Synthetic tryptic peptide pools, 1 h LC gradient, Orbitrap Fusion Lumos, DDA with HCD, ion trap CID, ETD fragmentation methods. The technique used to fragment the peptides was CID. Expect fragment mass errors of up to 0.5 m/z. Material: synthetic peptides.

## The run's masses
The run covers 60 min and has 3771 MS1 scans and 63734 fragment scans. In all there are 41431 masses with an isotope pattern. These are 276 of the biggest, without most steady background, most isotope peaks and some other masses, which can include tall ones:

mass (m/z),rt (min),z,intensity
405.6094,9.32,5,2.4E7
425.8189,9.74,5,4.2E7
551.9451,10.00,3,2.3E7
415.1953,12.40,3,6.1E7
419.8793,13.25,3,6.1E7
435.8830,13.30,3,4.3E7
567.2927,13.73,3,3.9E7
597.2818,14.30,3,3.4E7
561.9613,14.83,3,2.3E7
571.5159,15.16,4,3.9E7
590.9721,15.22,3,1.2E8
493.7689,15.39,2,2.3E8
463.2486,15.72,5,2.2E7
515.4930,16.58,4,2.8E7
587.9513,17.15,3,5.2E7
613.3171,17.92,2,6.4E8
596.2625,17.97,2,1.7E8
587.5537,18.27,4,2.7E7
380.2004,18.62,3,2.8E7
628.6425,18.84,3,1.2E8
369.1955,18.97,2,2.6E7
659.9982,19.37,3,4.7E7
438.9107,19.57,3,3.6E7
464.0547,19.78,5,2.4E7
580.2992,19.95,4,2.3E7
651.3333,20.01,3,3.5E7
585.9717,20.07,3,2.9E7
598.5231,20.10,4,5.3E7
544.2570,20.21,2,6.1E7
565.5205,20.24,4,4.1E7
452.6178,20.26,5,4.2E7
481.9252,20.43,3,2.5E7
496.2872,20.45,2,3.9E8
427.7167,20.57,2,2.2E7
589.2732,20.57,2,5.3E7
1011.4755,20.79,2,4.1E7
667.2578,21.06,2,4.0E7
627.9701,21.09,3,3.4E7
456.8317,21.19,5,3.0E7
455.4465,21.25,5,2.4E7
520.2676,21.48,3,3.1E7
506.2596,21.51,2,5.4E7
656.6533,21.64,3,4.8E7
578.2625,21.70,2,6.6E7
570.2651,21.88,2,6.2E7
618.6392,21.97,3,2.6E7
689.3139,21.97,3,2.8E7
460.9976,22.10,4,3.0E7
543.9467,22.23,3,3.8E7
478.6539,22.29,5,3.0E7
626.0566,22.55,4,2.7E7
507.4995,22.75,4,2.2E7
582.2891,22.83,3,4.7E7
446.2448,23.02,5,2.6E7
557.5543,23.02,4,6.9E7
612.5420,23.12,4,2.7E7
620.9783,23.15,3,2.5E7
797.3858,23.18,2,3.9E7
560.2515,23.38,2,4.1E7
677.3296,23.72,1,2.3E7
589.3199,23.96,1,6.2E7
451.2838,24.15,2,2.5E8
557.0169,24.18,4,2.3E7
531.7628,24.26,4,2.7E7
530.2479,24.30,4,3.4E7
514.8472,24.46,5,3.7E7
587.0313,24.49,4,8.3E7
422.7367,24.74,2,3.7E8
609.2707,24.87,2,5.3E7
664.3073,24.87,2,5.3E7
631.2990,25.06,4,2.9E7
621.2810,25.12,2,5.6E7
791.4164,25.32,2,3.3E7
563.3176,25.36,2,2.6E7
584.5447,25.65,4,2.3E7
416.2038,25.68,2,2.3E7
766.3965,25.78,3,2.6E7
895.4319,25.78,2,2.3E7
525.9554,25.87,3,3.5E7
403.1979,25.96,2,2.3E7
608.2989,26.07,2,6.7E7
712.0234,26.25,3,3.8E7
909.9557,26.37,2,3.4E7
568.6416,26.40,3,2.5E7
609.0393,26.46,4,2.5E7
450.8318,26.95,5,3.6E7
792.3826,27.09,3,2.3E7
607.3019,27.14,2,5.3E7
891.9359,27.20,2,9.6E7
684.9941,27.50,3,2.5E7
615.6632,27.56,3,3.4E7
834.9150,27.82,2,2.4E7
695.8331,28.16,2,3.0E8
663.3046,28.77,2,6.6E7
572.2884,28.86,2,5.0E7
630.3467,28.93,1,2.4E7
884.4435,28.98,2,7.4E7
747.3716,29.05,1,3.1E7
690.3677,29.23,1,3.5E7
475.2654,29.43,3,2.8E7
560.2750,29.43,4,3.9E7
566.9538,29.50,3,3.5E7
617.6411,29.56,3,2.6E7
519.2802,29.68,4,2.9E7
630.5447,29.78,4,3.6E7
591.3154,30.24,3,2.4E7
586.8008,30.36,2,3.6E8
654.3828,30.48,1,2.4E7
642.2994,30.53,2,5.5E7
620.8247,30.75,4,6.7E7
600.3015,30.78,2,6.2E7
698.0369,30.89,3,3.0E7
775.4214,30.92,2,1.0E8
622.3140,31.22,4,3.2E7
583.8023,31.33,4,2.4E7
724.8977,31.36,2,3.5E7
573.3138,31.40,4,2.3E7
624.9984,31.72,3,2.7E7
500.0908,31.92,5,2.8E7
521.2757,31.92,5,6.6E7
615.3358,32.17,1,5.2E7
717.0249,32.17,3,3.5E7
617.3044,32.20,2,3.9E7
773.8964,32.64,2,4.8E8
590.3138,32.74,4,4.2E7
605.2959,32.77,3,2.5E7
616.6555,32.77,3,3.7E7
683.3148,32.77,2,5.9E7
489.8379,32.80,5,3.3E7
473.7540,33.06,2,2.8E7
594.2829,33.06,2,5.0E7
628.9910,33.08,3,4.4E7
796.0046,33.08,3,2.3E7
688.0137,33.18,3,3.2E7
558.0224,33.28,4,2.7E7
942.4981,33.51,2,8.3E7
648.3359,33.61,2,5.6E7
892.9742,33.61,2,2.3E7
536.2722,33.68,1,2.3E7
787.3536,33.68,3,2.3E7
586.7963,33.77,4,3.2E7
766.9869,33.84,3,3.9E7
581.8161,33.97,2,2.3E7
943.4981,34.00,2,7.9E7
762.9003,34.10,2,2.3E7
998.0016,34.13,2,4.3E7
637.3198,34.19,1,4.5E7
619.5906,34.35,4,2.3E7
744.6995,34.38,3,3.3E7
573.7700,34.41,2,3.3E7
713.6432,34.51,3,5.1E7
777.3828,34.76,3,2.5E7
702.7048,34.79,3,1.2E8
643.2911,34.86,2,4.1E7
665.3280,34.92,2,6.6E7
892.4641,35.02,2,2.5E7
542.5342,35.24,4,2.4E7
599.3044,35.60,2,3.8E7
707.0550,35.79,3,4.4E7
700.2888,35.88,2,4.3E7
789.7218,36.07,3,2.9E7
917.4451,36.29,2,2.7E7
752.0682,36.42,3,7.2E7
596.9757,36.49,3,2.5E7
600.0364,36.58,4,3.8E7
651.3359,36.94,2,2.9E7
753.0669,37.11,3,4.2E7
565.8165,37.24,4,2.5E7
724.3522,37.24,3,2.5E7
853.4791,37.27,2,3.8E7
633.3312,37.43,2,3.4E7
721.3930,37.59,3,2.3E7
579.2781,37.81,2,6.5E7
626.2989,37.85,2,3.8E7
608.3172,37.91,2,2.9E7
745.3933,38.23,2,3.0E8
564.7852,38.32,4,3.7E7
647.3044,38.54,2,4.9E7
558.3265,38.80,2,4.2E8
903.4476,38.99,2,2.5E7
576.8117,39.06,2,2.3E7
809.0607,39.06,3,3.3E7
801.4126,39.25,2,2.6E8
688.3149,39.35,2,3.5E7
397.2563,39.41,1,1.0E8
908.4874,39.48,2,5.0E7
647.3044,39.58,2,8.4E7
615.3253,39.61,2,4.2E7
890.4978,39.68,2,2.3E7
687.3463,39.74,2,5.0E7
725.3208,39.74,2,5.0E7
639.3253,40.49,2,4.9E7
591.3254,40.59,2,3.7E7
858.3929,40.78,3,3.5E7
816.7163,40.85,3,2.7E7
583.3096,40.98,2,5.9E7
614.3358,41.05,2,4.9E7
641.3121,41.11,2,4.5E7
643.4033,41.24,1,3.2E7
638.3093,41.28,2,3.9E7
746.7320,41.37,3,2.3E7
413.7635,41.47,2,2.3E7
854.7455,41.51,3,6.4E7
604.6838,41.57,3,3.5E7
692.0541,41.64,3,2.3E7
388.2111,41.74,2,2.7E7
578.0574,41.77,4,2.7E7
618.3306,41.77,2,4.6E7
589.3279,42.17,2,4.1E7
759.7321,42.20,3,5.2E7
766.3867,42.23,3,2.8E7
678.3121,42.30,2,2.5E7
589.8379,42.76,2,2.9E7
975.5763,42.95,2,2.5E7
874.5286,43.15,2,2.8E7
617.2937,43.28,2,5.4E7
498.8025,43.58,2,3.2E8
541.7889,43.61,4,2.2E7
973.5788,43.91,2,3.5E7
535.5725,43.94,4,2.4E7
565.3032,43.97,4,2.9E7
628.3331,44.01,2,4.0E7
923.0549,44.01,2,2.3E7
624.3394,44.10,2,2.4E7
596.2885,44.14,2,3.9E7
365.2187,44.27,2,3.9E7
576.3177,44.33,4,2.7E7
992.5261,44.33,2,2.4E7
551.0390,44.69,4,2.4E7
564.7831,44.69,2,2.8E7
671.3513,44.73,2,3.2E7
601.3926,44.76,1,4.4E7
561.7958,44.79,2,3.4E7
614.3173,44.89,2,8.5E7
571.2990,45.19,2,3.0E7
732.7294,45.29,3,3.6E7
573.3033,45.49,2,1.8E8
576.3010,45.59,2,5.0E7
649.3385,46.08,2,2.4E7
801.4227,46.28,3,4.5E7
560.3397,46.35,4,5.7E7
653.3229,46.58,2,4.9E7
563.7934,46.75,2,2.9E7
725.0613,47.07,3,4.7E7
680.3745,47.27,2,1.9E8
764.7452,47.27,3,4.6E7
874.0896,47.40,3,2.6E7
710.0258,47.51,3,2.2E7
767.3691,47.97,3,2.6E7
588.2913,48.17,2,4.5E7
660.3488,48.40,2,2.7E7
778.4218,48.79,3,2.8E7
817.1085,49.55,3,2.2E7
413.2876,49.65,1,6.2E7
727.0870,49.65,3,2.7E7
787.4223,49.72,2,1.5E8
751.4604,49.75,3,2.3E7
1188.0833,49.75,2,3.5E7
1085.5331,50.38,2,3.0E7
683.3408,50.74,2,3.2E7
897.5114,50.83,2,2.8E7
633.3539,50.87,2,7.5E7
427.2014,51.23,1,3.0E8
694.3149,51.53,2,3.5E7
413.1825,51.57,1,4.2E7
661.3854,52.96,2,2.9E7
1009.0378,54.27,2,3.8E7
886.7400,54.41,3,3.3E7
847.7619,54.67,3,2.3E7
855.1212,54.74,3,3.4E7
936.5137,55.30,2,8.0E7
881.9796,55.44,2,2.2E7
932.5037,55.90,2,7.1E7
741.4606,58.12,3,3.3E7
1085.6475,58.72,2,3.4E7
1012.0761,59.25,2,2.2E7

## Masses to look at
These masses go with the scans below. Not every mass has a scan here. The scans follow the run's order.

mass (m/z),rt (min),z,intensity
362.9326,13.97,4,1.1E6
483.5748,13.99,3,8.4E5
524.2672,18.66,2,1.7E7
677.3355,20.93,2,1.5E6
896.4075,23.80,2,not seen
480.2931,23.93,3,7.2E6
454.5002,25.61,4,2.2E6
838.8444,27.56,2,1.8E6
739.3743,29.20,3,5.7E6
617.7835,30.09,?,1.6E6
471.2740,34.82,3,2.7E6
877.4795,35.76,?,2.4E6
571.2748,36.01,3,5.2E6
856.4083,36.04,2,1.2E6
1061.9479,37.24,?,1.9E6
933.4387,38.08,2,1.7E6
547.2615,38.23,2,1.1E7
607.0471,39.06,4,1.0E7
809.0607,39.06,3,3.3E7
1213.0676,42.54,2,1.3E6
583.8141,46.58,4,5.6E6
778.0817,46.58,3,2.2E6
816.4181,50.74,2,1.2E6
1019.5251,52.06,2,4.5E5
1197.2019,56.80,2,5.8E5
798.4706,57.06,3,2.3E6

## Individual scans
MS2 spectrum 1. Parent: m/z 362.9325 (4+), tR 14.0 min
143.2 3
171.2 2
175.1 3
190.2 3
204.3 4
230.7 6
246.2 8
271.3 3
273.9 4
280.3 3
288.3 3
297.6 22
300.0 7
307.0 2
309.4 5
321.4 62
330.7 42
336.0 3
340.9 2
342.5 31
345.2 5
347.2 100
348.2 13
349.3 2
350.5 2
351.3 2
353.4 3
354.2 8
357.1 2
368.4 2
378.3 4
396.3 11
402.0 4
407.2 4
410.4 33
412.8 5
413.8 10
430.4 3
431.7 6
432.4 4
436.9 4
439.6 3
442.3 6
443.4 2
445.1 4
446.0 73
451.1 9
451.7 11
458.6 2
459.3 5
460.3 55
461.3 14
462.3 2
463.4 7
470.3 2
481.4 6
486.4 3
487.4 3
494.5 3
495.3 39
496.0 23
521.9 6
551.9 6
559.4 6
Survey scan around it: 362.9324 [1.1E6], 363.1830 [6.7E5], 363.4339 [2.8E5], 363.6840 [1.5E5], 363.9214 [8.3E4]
Fragment matches: 175.1 y1, 246.2 y2, 347.2 y3, 460.3 y4, 559.4 y5, 407.2 b4, 410.4 b7(2+), 446.0 b8(2+), 297.6 b8(3+), 495.3 b9(2+), 330.7 b9(3+), 461.3 y4 isotope
Interpretation: PDGHM(+15.99)QHAVLTAR
Probability: 99%
Other contenders: none close

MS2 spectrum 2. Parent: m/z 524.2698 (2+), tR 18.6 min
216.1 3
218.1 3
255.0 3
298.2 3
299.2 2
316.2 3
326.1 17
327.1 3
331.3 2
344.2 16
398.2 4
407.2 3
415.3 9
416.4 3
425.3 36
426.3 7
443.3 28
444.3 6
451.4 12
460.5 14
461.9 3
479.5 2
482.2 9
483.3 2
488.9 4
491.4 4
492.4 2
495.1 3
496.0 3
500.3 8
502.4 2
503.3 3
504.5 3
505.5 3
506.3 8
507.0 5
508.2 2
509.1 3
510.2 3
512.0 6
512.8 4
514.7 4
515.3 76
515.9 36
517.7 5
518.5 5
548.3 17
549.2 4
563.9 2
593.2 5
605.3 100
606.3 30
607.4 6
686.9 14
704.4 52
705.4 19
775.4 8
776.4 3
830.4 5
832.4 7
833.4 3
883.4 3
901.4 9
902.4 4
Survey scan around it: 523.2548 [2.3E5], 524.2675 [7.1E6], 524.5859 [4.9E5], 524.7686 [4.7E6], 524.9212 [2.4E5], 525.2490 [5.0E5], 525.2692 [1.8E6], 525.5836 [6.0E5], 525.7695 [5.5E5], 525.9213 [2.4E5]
Fragment matches: 218.1 y2, 331.3 y3, 491.4 y4, 548.3 y5, 605.3 y6, 704.4 y7, 775.4 y8, 832.4 y9, 460.5 y10(2+), 216.1 b3, 344.2 b5, 443.3 b6, 500.3 b7, 830.4 b10, 901.4 b11, 451.4 y10-H2O(2+), 255.0 b4-H2O, 326.1 b5-H2O, 425.3 b6-H2O, 482.2 b7-H2O, 883.4 b11-H2O, 316.2 a5, 415.3 a6, 515.3 p-H2O(2+), 426.3 b6-H2O isotope, 444.3 b6 isotope, 483.3 b7-H2O isotope, 549.2 y5 isotope, 606.3 y6 isotope, 705.4 y7 isotope, 776.4 y8 isotope, 833.4 y9 isotope
Interpretation: AGSGAVGGC(+57.02)LAK
Probability: 90%
Other contenders: none close

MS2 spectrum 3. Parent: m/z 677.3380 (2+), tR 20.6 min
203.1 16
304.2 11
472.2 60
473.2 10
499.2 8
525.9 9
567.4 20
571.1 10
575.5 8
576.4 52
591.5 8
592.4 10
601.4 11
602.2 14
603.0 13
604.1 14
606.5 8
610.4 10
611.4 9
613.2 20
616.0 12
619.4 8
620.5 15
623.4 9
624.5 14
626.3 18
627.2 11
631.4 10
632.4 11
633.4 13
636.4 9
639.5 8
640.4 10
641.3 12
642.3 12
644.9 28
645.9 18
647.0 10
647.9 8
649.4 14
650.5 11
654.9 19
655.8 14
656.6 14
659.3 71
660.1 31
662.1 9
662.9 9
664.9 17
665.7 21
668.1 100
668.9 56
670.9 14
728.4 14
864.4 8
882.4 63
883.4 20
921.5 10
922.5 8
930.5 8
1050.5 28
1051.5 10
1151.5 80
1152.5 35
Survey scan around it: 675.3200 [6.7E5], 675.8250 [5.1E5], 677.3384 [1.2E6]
Fragment matches: 203.1 y2, 304.2 y3, 631.4 y6, 728.4 y7, 882.4 y9, 472.2 b4, 626.3 b6, 921.5 b9, 1050.5 b10, 1151.5 b11, 576.4 b11(2+), 613.2 y6-H2O, 668.1 p-H2O(2+), 473.2 b4 isotope, 883.4 y9 isotope, 1051.5 b10 isotope, 1152.5 b11 isotope
Interpretation: LRSDPGPPTETPS
Probability: 99%
Other contenders: none close

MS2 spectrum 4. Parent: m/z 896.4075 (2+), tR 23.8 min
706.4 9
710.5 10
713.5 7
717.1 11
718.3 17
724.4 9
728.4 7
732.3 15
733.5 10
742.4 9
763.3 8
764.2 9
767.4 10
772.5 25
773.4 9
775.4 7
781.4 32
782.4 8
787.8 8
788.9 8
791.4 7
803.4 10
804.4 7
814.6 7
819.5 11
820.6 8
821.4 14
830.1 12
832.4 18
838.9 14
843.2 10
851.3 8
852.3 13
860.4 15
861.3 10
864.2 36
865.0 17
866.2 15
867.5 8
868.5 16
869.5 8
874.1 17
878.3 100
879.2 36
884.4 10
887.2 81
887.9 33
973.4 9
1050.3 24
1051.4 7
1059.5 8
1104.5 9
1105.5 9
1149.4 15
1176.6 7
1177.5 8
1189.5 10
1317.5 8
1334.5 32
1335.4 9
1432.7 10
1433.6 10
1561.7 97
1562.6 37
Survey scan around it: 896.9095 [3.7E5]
Fragment matches: 718.3 y6, 1050.3 y9, 1149.4 y10, 1334.5 y12, 1433.6 y13, 742.4 b8, 973.4 b10, 1189.5 b12, 1432.7 b14, 1561.7 b15, 781.4 b15(2+), 724.4 b8-H2O, 884.4 b9-H2O, 887.2 p-H2O(2+), 1051.4 y9 isotope, 1335.4 y12 isotope, 1562.6 b15 isotope
Interpretation: VGTTVGQVC(+57.02)ATDKDEPD
Probability: 99%
Other contenders: none close

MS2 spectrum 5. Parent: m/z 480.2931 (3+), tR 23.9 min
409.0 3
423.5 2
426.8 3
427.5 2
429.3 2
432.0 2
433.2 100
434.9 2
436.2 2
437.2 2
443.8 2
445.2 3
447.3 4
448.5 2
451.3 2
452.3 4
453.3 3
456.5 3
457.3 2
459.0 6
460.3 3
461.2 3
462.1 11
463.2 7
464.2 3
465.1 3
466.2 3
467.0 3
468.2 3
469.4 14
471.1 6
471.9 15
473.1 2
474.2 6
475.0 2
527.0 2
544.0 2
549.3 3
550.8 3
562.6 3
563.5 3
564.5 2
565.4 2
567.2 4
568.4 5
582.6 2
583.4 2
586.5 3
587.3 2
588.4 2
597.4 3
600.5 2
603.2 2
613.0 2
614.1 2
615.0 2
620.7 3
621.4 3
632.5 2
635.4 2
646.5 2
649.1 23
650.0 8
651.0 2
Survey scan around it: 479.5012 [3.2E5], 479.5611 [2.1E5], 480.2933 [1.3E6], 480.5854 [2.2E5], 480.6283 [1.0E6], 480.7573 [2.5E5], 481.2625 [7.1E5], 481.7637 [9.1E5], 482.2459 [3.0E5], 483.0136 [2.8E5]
Fragment matches: nothing assigned
Interpretation: none found

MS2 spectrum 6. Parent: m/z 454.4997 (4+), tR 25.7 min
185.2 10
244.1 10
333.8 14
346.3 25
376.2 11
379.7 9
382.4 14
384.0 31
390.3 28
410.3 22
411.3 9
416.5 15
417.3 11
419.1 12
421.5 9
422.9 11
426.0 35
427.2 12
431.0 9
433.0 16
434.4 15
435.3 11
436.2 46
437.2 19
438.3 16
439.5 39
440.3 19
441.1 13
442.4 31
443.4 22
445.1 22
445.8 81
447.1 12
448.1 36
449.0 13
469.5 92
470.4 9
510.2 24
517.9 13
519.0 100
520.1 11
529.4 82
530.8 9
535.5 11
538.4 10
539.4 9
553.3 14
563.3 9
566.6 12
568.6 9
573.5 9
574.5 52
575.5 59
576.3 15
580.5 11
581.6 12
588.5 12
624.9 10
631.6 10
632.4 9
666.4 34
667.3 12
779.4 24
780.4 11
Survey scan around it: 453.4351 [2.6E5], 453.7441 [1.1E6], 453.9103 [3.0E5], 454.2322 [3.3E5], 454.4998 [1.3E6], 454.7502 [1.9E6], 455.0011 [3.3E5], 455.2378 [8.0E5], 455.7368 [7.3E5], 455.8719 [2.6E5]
Fragment matches: 426.0 y7(2+), 469.5 y8(2+), 519.0 y9(2+), 384.0 y10(3+), 553.3 b6, 779.4 b8, 390.3 b8(2+), 439.5 b9(2+), 575.5 y10(2+) or b12(2+), 666.4 y5 or b7
Interpretation: PGTAEPLLVSSPEHPKR
Probability: 99%
Other contenders: none close

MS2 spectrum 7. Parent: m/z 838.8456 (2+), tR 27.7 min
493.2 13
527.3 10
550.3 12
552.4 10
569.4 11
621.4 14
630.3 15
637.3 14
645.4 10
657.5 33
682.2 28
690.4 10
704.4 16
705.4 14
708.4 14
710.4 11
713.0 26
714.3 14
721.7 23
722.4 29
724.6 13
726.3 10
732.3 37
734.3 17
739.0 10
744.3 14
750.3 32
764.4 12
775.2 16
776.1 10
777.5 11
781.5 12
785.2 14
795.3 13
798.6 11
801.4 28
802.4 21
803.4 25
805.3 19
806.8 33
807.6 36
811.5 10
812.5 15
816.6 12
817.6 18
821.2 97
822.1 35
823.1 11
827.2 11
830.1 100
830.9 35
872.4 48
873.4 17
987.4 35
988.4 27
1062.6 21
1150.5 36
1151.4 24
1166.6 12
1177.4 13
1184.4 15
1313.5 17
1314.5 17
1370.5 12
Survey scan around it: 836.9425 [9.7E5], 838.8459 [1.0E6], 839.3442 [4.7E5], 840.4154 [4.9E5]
Fragment matches: 493.2 y3, 630.3 y4, 744.3 y5, 801.4 y6, 872.4 y7, 987.4 y8, 1150.5 y9, 1313.5 y10, 657.5 y10(2+), 803.4 y12(2+), 527.3 b4, 690.4 b5, 805.3 b6, 1184.4 b10, 1370.5 b11, 726.3 y5-H2O, 830.1 p-H2O(2+), 873.4 y7 isotope, 988.4 y8 isotope, 1151.4 y9 isotope, 1314.5 y10 isotope
Interpretation: AYEYYDAGNHWC(+57.02)K
Probability: 99%
Other contenders: none close

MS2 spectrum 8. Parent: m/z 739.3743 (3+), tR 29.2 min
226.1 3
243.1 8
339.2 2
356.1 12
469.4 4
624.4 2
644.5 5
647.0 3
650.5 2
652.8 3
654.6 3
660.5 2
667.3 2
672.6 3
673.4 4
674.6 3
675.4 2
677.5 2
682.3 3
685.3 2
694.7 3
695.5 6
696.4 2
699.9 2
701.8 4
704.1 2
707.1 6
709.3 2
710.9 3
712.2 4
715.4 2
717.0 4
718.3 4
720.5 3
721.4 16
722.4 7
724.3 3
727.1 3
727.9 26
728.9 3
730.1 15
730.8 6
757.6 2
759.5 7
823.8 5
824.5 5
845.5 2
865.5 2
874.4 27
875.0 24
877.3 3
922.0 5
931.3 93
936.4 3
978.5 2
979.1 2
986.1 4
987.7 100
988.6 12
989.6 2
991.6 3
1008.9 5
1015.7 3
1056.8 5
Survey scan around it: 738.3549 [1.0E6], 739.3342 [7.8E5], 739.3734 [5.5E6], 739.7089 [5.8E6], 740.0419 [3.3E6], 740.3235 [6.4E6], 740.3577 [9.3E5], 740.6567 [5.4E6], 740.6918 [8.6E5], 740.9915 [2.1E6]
Fragment matches: 644.5 y12(2+), 759.5 y14(2+), 874.4 y16(2+), 931.3 y17(2+), 987.7 y18(2+), 243.1 b2, 356.1 b3, 469.4 b4, 339.2 b3-NH3, 682.3 b6-NH3
Interpretation: NQIITEETGSAVEPSDEIKR
Probability: 90%
Other contenders: none close

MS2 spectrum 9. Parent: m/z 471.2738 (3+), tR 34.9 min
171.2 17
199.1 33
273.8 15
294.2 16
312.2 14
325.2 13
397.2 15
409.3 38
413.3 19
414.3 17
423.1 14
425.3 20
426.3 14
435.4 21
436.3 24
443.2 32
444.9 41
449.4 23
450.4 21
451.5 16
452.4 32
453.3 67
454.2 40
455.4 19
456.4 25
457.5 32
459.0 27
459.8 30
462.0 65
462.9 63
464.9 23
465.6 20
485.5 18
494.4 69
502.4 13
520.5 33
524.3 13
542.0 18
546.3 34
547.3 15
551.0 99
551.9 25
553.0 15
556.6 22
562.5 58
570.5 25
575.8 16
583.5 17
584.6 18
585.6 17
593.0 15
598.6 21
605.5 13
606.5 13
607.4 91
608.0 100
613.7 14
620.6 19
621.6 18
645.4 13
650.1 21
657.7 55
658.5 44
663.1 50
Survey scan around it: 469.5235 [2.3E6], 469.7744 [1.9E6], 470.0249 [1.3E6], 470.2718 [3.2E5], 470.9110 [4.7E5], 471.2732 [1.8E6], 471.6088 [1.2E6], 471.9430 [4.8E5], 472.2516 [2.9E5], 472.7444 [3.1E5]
Fragment matches: 546.3 y4, 645.4 y5, 444.9 y8(2+), 494.4 y9(2+), 551.0 y10(2+), 607.4 y11(2+), 657.7 y12(2+), 199.1 b2, 312.2 b3, 425.3 b4, 524.3 b5, 502.4 b10(2+), 294.2 b3-H2O, 171.2 a2, 409.3 y3 or y7(2+), 465.6 p-H2O(3+), 547.3 y4 isotope
Interpretation: PTILVATAVHAYR
Probability: 99%
Other contenders: none close

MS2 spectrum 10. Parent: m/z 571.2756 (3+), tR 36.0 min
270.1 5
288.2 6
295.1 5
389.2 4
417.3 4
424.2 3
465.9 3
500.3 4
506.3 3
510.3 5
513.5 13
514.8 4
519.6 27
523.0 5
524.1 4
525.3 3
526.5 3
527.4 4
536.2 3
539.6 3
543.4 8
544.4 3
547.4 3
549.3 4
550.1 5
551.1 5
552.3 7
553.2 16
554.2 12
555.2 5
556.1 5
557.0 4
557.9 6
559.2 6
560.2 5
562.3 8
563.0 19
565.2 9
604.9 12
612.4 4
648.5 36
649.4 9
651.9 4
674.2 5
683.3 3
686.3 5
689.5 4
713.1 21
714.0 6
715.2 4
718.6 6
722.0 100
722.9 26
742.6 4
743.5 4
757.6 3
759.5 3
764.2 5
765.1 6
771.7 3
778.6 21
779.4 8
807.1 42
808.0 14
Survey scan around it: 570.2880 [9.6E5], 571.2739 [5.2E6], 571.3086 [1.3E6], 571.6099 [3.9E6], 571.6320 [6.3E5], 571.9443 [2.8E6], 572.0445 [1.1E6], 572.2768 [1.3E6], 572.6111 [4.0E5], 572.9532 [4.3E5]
Fragment matches: 674.2 y5, 604.9 y10(2+), 648.5 y11(2+), 722.0 y12(2+), 778.6 y13(2+), 807.1 y14(2+), 270.1 b3, 417.3 b4, 519.6 y13(3+) or b10(2+), 565.2 p-H2O(3+)
Interpretation: VGIFSYDGAQDQFHK
Probability: 99%
Other contenders: none close

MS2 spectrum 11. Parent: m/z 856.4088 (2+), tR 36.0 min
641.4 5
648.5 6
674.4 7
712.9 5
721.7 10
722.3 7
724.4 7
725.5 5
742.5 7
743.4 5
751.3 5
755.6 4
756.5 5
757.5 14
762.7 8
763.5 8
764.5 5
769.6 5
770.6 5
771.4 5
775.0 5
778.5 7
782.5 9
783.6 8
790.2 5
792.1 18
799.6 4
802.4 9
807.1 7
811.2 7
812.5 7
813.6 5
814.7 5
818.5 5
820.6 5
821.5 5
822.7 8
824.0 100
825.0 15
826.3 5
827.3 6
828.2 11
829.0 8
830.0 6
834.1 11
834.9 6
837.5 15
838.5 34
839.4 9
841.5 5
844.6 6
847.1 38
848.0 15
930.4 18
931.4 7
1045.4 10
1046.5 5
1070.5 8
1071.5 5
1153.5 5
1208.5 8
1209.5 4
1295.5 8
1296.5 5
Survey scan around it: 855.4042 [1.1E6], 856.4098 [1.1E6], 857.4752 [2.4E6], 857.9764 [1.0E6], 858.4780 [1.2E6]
Fragment matches: 674.4 y5, 802.4 y6, 930.4 y8, 1045.4 y9, 1208.5 y10, 1295.5 y11, 782.5 b7, 839.4 b8, 1153.5 b11, 847.1 p-H2O(2+), 931.4 y8 isotope, 1046.5 y9 isotope, 1209.5 y10 isotope, 1296.5 y11 isotope
Interpretation: VGIFSYDGAQDQFHK
Probability: 99%
Other contenders: none close

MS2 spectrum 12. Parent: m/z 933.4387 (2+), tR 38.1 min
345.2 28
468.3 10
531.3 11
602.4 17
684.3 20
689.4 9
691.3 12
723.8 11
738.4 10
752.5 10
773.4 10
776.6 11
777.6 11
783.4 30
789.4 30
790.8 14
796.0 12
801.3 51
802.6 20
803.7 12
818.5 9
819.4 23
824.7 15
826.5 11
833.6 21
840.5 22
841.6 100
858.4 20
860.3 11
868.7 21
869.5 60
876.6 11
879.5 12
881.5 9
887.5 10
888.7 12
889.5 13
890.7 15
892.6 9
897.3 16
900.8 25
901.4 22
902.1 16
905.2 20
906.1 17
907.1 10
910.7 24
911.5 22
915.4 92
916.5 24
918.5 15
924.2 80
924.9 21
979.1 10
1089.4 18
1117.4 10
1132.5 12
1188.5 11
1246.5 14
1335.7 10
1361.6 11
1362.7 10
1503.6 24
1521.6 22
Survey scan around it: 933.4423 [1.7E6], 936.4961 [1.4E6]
Fragment matches: 345.2 y3, 531.3 y5, 602.4 y6, 887.5 y9, 1117.4 y11, 1361.6 y13, 1335.7 b12, 1521.6 b14, 1503.6 b14-H2O, 1246.5 y12 or b11-H2O, 924.2 p-H2O(2+), 1362.7 y13 isotope
Interpretation: LYDLDEDDDGIASVPTK
Probability: 99%
Other contenders: none close

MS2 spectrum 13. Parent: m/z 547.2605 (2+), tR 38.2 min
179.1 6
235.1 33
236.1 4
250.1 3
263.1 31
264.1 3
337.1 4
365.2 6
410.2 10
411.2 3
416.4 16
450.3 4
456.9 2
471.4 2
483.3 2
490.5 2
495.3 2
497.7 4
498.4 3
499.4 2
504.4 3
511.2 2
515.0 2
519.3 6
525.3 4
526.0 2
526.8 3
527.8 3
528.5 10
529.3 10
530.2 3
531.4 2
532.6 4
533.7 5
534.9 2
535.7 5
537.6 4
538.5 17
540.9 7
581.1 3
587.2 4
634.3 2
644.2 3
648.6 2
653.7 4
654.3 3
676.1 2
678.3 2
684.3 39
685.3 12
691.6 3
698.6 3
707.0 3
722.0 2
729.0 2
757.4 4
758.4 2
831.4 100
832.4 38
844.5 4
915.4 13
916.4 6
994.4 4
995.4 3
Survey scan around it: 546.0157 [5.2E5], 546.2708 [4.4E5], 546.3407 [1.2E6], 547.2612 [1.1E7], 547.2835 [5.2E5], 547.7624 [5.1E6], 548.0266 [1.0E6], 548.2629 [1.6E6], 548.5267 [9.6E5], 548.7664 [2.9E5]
Fragment matches: 179.1 y1, 250.1 y2, 337.1 y3, 450.3 y4, 587.2 y5, 684.3 y6, 831.4 y7, 416.4 y7(2+), 994.4 y8, 497.7 y8(2+), 263.1 b2, 410.2 b3, 644.2 b5, 757.4 b6, 844.5 b7, 915.4 b8, 235.1 a2, 538.5 p-H2O(2+), 411.2 b3 isotope, 685.3 y6 isotope, 758.4 b6 isotope, 832.4 y7 isotope, 916.4 b8 isotope, 995.4 y8 isotope
Interpretation: VYFPHLSAC(+57.02)
Probability: 99%
Other contenders: none close

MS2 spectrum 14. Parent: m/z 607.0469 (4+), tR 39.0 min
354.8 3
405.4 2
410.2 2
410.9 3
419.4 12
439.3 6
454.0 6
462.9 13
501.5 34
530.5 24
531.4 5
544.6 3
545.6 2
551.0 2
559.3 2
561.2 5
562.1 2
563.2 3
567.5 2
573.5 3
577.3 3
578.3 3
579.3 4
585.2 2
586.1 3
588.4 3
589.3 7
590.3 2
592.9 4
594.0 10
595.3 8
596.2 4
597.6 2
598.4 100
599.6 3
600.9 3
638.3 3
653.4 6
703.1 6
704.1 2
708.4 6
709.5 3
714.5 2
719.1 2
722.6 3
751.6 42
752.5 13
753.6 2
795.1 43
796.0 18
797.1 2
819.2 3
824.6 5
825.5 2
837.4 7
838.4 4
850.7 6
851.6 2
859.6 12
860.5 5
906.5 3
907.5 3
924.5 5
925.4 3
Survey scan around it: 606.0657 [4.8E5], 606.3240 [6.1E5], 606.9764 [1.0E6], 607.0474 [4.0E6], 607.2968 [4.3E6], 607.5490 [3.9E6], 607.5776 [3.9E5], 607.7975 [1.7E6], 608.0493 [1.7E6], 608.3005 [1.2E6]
Fragment matches: 751.6 y12(2+), 501.5 y12(3+), 795.1 y13(2+), 859.6 y14(2+), 708.4 b6, 837.4 b7, 419.4 b7(2+), 924.5 b8, 462.9 b8(2+), 530.5 y13(3+) or y8(2+), 709.5 b6 isotope, 838.4 b7 isotope, 925.4 b8 isotope
Interpretation: EHLSQLESPVVFC(+57.02)HNDLLC(+57.02)K
Probability: 90%
Other contenders: none close

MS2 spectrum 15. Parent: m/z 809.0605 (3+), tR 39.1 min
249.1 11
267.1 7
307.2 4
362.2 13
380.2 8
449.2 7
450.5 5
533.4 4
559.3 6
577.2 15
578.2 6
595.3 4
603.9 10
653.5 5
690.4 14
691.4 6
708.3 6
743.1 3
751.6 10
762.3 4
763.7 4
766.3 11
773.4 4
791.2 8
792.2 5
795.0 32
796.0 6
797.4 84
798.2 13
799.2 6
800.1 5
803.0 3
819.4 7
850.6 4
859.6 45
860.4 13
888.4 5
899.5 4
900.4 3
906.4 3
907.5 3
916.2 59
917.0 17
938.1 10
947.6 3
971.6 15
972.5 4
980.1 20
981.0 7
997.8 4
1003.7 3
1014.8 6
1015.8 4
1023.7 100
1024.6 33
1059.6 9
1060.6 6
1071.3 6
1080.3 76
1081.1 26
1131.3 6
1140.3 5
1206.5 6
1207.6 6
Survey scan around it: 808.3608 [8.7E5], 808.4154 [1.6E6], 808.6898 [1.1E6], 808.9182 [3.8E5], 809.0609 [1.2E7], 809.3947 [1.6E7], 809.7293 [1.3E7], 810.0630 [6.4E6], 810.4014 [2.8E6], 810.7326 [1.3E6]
The same neutral mass as scan 14, at another charge and at about the same time. Shared peaks include scan 14's b6, y12(2+), y13(2+) and y14(2+).
Fragment matches: 307.2 y2, 533.4 y4, 762.3 y6, 899.5 y7, 1059.6 y8, 1206.5 y9, 603.9 y9(2+), 653.5 y10(2+), 751.6 y12(2+), 795.0 y13(2+), 859.6 y14(2+), 916.2 y15(2+), 980.1 y16(2+), 1023.7 y17(2+), 1080.3 y18(2+), 766.3 y19(3+), 267.1 b2, 380.2 b3, 595.3 b5, 708.3 b6, 249.1 b2-H2O, 362.2 b3-H2O, 449.2 b4-H2O, 577.2 b5-H2O, 690.4 b6-H2O, 819.4 b7-H2O, 906.4 b8-H2O, 938.1 b16-H2O(2+), 691.4 b6-H2O isotope, 1060.6 y8 isotope
Interpretation: EHLSQLESPVVFC(+57.02)HNDLLC(+57.02)K
Probability: 99%
Other contenders: none close

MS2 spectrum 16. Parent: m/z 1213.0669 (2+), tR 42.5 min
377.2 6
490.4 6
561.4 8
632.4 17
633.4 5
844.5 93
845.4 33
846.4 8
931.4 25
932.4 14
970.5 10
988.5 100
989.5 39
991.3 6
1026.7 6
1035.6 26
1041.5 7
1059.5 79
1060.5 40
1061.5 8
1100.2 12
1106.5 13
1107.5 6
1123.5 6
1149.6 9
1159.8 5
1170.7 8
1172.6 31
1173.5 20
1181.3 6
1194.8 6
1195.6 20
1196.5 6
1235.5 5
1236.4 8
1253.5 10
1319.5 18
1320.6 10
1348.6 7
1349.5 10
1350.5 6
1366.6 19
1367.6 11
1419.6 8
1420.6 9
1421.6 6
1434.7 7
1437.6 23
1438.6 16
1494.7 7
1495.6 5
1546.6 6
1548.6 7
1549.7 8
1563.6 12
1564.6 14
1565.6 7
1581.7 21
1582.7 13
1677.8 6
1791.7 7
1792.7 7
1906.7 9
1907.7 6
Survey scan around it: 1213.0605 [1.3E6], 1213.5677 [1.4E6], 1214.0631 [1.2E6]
Fragment matches: 377.2 y3, 490.4 y4, 561.4 y5, 632.4 y6, 844.5 y8, 931.4 y9, 988.5 y10, 1059.5 y11, 1172.6 y12, 1319.5 y13, 1434.7 y14, 1548.6 y15, 1677.8 y16, 1906.7 y18, 1035.6 y19(2+), 1100.2 y20(2+), 633.4 b5, 991.3 b8, 1106.5 b9, 1253.5 b10, 1366.6 b11, 1437.6 b12, 1494.7 b13, 1581.7 b14, 970.5 y10-H2O, 1041.5 y11-H2O, 1235.5 b10-H2O, 1236.4 b10-NH3, 1348.6 b11-H2O, 1349.5 b11-NH3, 1419.6 b12-H2O, 1420.6 b12-NH3, 1563.6 b14-H2O, 1564.6 b14-NH3, 845.4 y8 isotope, 932.4 y9 isotope, 989.5 y10 isotope, 1060.5 y11 isotope, 1107.5 b9 isotope, 1173.5 y12 isotope, 1320.6 y13 isotope, 1350.5 b11-NH3 isotope, 1367.6 b11 isotope, 1421.6 b12-NH3 isotope, 1438.6 b12 isotope, 1495.6 b13 isotope, 1549.7 y15 isotope, 1565.6 b14-NH3 isotope, 1582.7 b14 isotope, 1907.7 y18 isotope
Interpretation: ILEYNN(+0.98)ENDFLAGSPDAAIDSR
Probability: 65%
Other contenders: ILEYN(+0.98)NENDFLAGSPDAAIDSR (confidence 20%); ILEYNNEN(+0.98)DFLAGSPDAAIDSR (confidence 15%)
The fragments leave the site open.

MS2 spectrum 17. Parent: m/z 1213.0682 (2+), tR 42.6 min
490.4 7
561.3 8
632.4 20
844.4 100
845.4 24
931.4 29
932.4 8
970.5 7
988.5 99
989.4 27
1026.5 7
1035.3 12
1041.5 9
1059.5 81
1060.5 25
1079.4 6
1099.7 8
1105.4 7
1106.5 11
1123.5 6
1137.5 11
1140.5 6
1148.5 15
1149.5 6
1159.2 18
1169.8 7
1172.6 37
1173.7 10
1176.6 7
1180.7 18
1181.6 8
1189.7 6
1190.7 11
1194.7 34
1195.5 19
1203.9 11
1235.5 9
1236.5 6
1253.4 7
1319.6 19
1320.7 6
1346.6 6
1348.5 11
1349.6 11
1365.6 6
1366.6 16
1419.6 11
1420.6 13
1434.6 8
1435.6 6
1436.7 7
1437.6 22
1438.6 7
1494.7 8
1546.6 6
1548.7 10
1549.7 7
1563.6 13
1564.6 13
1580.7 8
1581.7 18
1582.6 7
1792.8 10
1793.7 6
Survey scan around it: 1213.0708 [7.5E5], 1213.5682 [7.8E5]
Fragment matches: 490.4 y4, 561.3 y5, 632.4 y6, 844.4 y8, 931.4 y9, 988.5 y10, 1059.5 y11, 1172.6 y12, 1319.6 y13, 1434.6 y14, 1548.7 y15, 1792.8 y17, 1035.3 y19(2+), 1106.5 b9, 1253.4 b10, 1366.6 b11, 1437.6 b12, 1494.7 b13, 1581.7 b14, 970.5 y10-H2O, 1041.5 y11-H2O, 1026.5 y19-H2O(2+), 1235.5 b10-H2O, 1348.5 b11-H2O, 1349.6 b11-NH3, 1419.6 b12-H2O, 1420.6 b12-NH3, 1563.6 b14-H2O, 1203.9 p-H2O(2+), 845.4 y8 isotope, 932.4 y9 isotope, 989.4 y10 isotope, 1060.5 y11 isotope, 1173.7 y12 isotope, 1320.7 y13 isotope, 1435.6 y14 isotope, 1438.6 b12 isotope, 1549.7 y15 isotope, 1564.6 b14-H2O isotope, 1582.6 b14 isotope
Interpretation: ILEYNN(+0.98)ENDFLAGSPDAAIDSR
Probability: 45%
Other contenders: ILEYNNEN(+0.98)DFLAGSPDAAIDSR (confidence 35%); ILEYN(+0.98)NENDFLAGSPDAAIDSR (confidence 10%)
The fragments leave the site open.

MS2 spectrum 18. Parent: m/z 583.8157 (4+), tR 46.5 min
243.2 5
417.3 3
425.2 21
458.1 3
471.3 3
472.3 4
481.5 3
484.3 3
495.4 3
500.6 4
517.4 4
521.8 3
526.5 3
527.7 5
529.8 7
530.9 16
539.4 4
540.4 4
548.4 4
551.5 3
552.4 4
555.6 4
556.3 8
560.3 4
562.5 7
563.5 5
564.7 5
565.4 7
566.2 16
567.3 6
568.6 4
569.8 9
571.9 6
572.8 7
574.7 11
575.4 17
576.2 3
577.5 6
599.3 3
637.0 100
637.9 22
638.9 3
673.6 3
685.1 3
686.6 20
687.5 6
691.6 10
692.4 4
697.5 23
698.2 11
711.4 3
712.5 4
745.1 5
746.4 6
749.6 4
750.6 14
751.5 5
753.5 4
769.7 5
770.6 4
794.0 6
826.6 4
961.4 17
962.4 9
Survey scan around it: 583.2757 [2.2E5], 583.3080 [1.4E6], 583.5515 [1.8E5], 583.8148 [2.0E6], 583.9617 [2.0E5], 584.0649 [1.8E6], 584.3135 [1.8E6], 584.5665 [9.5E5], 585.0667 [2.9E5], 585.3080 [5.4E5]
Fragment matches: 637.0 y11(2+), 425.2 y11(3+), 686.6 y12(2+), 750.6 y13(2+), 794.0 y14(2+), 697.5 y19(3+), 484.3 b5, 599.3 b6, 746.4 b7, 961.4 b9, 530.9 b10(2+), 962.4 b9 isotope
Interpretation: LELGADFSQVPSVDHVLHQLK
Probability: 99%
Other contenders: none close

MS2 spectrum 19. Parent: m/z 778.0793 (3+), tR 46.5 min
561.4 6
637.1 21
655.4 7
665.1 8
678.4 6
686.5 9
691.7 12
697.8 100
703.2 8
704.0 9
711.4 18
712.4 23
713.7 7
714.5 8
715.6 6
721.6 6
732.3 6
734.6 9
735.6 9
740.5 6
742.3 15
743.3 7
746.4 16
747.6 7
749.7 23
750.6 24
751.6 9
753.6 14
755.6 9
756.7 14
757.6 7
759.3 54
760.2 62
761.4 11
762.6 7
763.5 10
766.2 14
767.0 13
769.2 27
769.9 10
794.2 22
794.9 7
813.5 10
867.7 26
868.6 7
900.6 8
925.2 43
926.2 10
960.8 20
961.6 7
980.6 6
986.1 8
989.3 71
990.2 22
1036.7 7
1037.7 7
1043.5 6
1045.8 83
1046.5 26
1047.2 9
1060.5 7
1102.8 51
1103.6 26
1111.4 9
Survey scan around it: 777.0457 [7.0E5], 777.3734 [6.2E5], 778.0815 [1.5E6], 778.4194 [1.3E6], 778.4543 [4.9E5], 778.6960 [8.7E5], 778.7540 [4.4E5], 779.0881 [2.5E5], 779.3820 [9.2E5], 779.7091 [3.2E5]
Same neutral mass as scan 18, in a different charge state and at about the same time. The peaks in common include that scan's b7, y11(2+), y12(2+), y13(2+), y14(2+) and y19(3+).
Fragment matches: 637.1 y11(2+), 686.5 y12(2+), 750.6 y13(2+), 794.2 y14(2+), 867.7 y15(2+), 925.2 y16(2+), 960.8 y17(2+), 989.3 y18(2+), 1045.8 y19(2+), 697.8 y19(3+), 746.4 b7, 1060.5 b10
Interpretation: LELGADFSQVPSVDHVLHQLK
Probability: 98%
Other contenders: none close

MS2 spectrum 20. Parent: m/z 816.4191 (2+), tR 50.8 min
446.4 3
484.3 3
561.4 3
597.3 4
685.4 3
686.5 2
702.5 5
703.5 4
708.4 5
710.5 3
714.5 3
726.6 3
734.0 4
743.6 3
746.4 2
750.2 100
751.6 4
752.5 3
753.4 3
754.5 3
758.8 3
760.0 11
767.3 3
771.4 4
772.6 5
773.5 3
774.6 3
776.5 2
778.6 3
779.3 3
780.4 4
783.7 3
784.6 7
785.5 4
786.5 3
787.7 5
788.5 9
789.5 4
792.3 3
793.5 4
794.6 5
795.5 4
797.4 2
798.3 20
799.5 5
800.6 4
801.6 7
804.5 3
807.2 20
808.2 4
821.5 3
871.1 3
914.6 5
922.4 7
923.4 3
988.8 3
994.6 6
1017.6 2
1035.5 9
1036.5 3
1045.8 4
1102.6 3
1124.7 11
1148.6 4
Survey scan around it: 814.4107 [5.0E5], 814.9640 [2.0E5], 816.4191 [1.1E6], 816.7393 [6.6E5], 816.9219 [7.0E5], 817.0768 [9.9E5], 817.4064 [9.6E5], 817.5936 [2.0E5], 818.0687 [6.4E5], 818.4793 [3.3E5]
Fragment matches: 446.4 y4, 708.4 y6, 922.4 y8, 1035.5 y9, 1148.6 y10, 760.0 y14(2+), 484.3 b5, 597.3 b6, 710.5 b7, 923.4 y8 isotope, 1036.5 y9 isotope
Interpretation: LPSGEILDVFDAAER
Probability: 99%
Other contenders: none close

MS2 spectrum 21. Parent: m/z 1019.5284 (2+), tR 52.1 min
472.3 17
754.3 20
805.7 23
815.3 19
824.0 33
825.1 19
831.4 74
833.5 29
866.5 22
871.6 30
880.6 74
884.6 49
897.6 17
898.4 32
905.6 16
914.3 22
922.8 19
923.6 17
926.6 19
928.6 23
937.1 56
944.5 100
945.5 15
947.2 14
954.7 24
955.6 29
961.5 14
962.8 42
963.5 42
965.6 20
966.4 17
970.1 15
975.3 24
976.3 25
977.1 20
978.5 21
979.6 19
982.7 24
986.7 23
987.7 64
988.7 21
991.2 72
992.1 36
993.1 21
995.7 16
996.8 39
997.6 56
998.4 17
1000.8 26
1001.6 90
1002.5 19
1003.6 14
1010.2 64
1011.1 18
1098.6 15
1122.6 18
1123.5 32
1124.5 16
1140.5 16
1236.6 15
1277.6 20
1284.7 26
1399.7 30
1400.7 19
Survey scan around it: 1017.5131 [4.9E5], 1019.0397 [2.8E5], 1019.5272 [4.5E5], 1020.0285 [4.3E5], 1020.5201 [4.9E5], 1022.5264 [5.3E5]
Fragment matches: 898.4 y8, 997.6 y9, 1098.6 y10, 1284.7 y11, 1399.7 y12, 962.8 y18(2+), 754.3 b8, 1140.5 b11, 1277.6 b12, 824.0 b16(2+), 937.1 b18(2+), 1122.6 b11-H2O, 1010.2 p-H2O(2+), 998.4 y9 isotope, 1400.7 y12 isotope
Interpretation: IPNSGAVDWTVHSGPQLLF
Probability: 99%
Other contenders: none close

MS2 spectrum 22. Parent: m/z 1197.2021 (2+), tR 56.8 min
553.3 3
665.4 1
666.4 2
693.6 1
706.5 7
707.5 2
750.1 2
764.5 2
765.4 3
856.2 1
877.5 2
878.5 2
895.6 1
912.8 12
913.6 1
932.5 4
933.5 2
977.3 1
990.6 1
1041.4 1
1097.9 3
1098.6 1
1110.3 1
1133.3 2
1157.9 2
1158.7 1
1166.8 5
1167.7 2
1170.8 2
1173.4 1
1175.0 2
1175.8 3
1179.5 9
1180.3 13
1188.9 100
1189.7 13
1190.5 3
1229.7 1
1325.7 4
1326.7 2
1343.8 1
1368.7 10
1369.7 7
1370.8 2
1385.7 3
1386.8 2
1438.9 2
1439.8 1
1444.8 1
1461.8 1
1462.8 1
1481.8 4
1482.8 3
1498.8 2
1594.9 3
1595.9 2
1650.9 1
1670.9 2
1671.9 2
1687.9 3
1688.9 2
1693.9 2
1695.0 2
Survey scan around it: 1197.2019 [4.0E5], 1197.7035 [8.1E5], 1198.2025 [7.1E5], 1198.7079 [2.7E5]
Fragment matches: 706.5 y6, 932.5 y8, 1385.7 y12, 912.8 y16(2+), 1097.9 y19(2+), 1687.9 b15, 1368.7 y12-NH3, 1481.8 y13-NH3, 1594.9 y14-NH3, 553.3 b5-NH3, 666.4 b6-NH3, 765.4 b7-NH3, 1175.8 b11-NH3, 1670.9 b15-NH3, 707.5 y6 isotope, 933.5 y8 isotope, 1369.7 y12-NH3 isotope, 1386.8 y12 isotope, 1482.8 y13-NH3 isotope, 1595.9 y14-NH3 isotope, 1671.9 b15-NH3 isotope, 1688.9 b15 isotope
Interpretation: QALQEIVILPSLRPELFTGLR
Probability: 99%
Other contenders: none close

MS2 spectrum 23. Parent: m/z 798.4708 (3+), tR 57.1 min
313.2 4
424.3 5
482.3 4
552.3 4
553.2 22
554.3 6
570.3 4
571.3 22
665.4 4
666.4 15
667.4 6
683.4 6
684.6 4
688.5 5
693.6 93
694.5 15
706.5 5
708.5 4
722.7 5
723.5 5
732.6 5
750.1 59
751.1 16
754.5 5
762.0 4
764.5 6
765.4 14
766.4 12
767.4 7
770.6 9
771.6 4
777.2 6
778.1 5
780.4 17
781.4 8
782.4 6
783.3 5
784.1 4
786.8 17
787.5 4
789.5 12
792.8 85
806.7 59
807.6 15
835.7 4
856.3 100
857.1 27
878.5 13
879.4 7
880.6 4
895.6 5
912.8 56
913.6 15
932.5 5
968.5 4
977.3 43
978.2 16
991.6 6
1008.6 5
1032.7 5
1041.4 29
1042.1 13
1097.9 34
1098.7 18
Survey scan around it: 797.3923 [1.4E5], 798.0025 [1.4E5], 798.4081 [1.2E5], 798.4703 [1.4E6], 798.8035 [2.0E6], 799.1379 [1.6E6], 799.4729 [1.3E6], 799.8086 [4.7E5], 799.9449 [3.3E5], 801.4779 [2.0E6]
The same neutral mass as scan 22, at another charge and at about the same time. The peaks in common include scan 22's y6, y8, y16(2+) and y19(2+).
Fragment matches: 706.5 y6, 932.5 y8, 693.6 y12(2+), 750.1 y13(2+), 806.7 y14(2+), 856.3 y15(2+), 571.3 y15(3+), 912.8 y16(2+), 977.3 y17(2+), 1041.4 y18(2+), 1097.9 y19(2+), 313.2 b3, 570.3 b5, 683.4 b6, 895.6 b8, 1008.6 b9, 780.4 b14(2+), 552.3 b5-H2O, 665.4 b6-H2O, 666.4 b6-NH3, 764.5 b7-H2O, 765.4 b7-NH3, 878.5 b8-NH3, 991.6 b9-NH3, 553.2 b10(2+) or b5-NH3, 792.8 p-H2O(3+), 667.4 b6-NH3 isotope, 879.4 b8-NH3 isotope
Interpretation: QALQEIVILPSLRPELFTGLR
Probability: 99%
Other contenders: none close

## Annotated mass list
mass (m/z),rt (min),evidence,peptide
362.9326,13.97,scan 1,PDGHM(+15.99)QHAVLTAR
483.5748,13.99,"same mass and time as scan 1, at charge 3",PDGHM(+15.99)QHAVLTAR
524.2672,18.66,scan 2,AGSGAVGGC(+57.02)LAK
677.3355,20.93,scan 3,LRSDPGPPTETPS
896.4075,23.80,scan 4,VGTTVGQVC(+57.02)ATDKDEPD
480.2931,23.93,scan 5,unknown
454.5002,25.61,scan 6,PGTAEPLLVSSPEHPKR
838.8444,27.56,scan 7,AYEYYDAGNHWC(+57.02)K
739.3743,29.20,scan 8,NQIITEETGSAVEPSDEIKR
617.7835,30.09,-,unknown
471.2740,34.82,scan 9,PTILVATAVHAYR
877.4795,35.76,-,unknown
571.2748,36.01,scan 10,VGIFSYDGAQDQFHK
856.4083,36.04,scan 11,VGIFSYDGAQDQFHK
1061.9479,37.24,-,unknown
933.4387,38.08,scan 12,LYDLDEDDDGIASVPTK
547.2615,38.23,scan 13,VYFPHLSAC(+57.02)
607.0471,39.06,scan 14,EHLSQLESPVVFC(+57.02)HNDLLC(+57.02)K
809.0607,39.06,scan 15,EHLSQLESPVVFC(+57.02)HNDLLC(+57.02)K
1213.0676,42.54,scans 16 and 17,ILEYNN(+0.98)ENDFLAGSPDAAIDSR (site uncertain)
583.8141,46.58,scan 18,LELGADFSQVPSVDHVLHQLK
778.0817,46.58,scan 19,LELGADFSQVPSVDHVLHQLK
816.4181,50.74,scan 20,LPSGEILDVFDAAER
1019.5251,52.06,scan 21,IPNSGAVDWTVHSGPQLLF
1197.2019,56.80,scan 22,QALQEIVILPSLRPELFTGLR
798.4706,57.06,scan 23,QALQEIVILPSLRPELFTGLR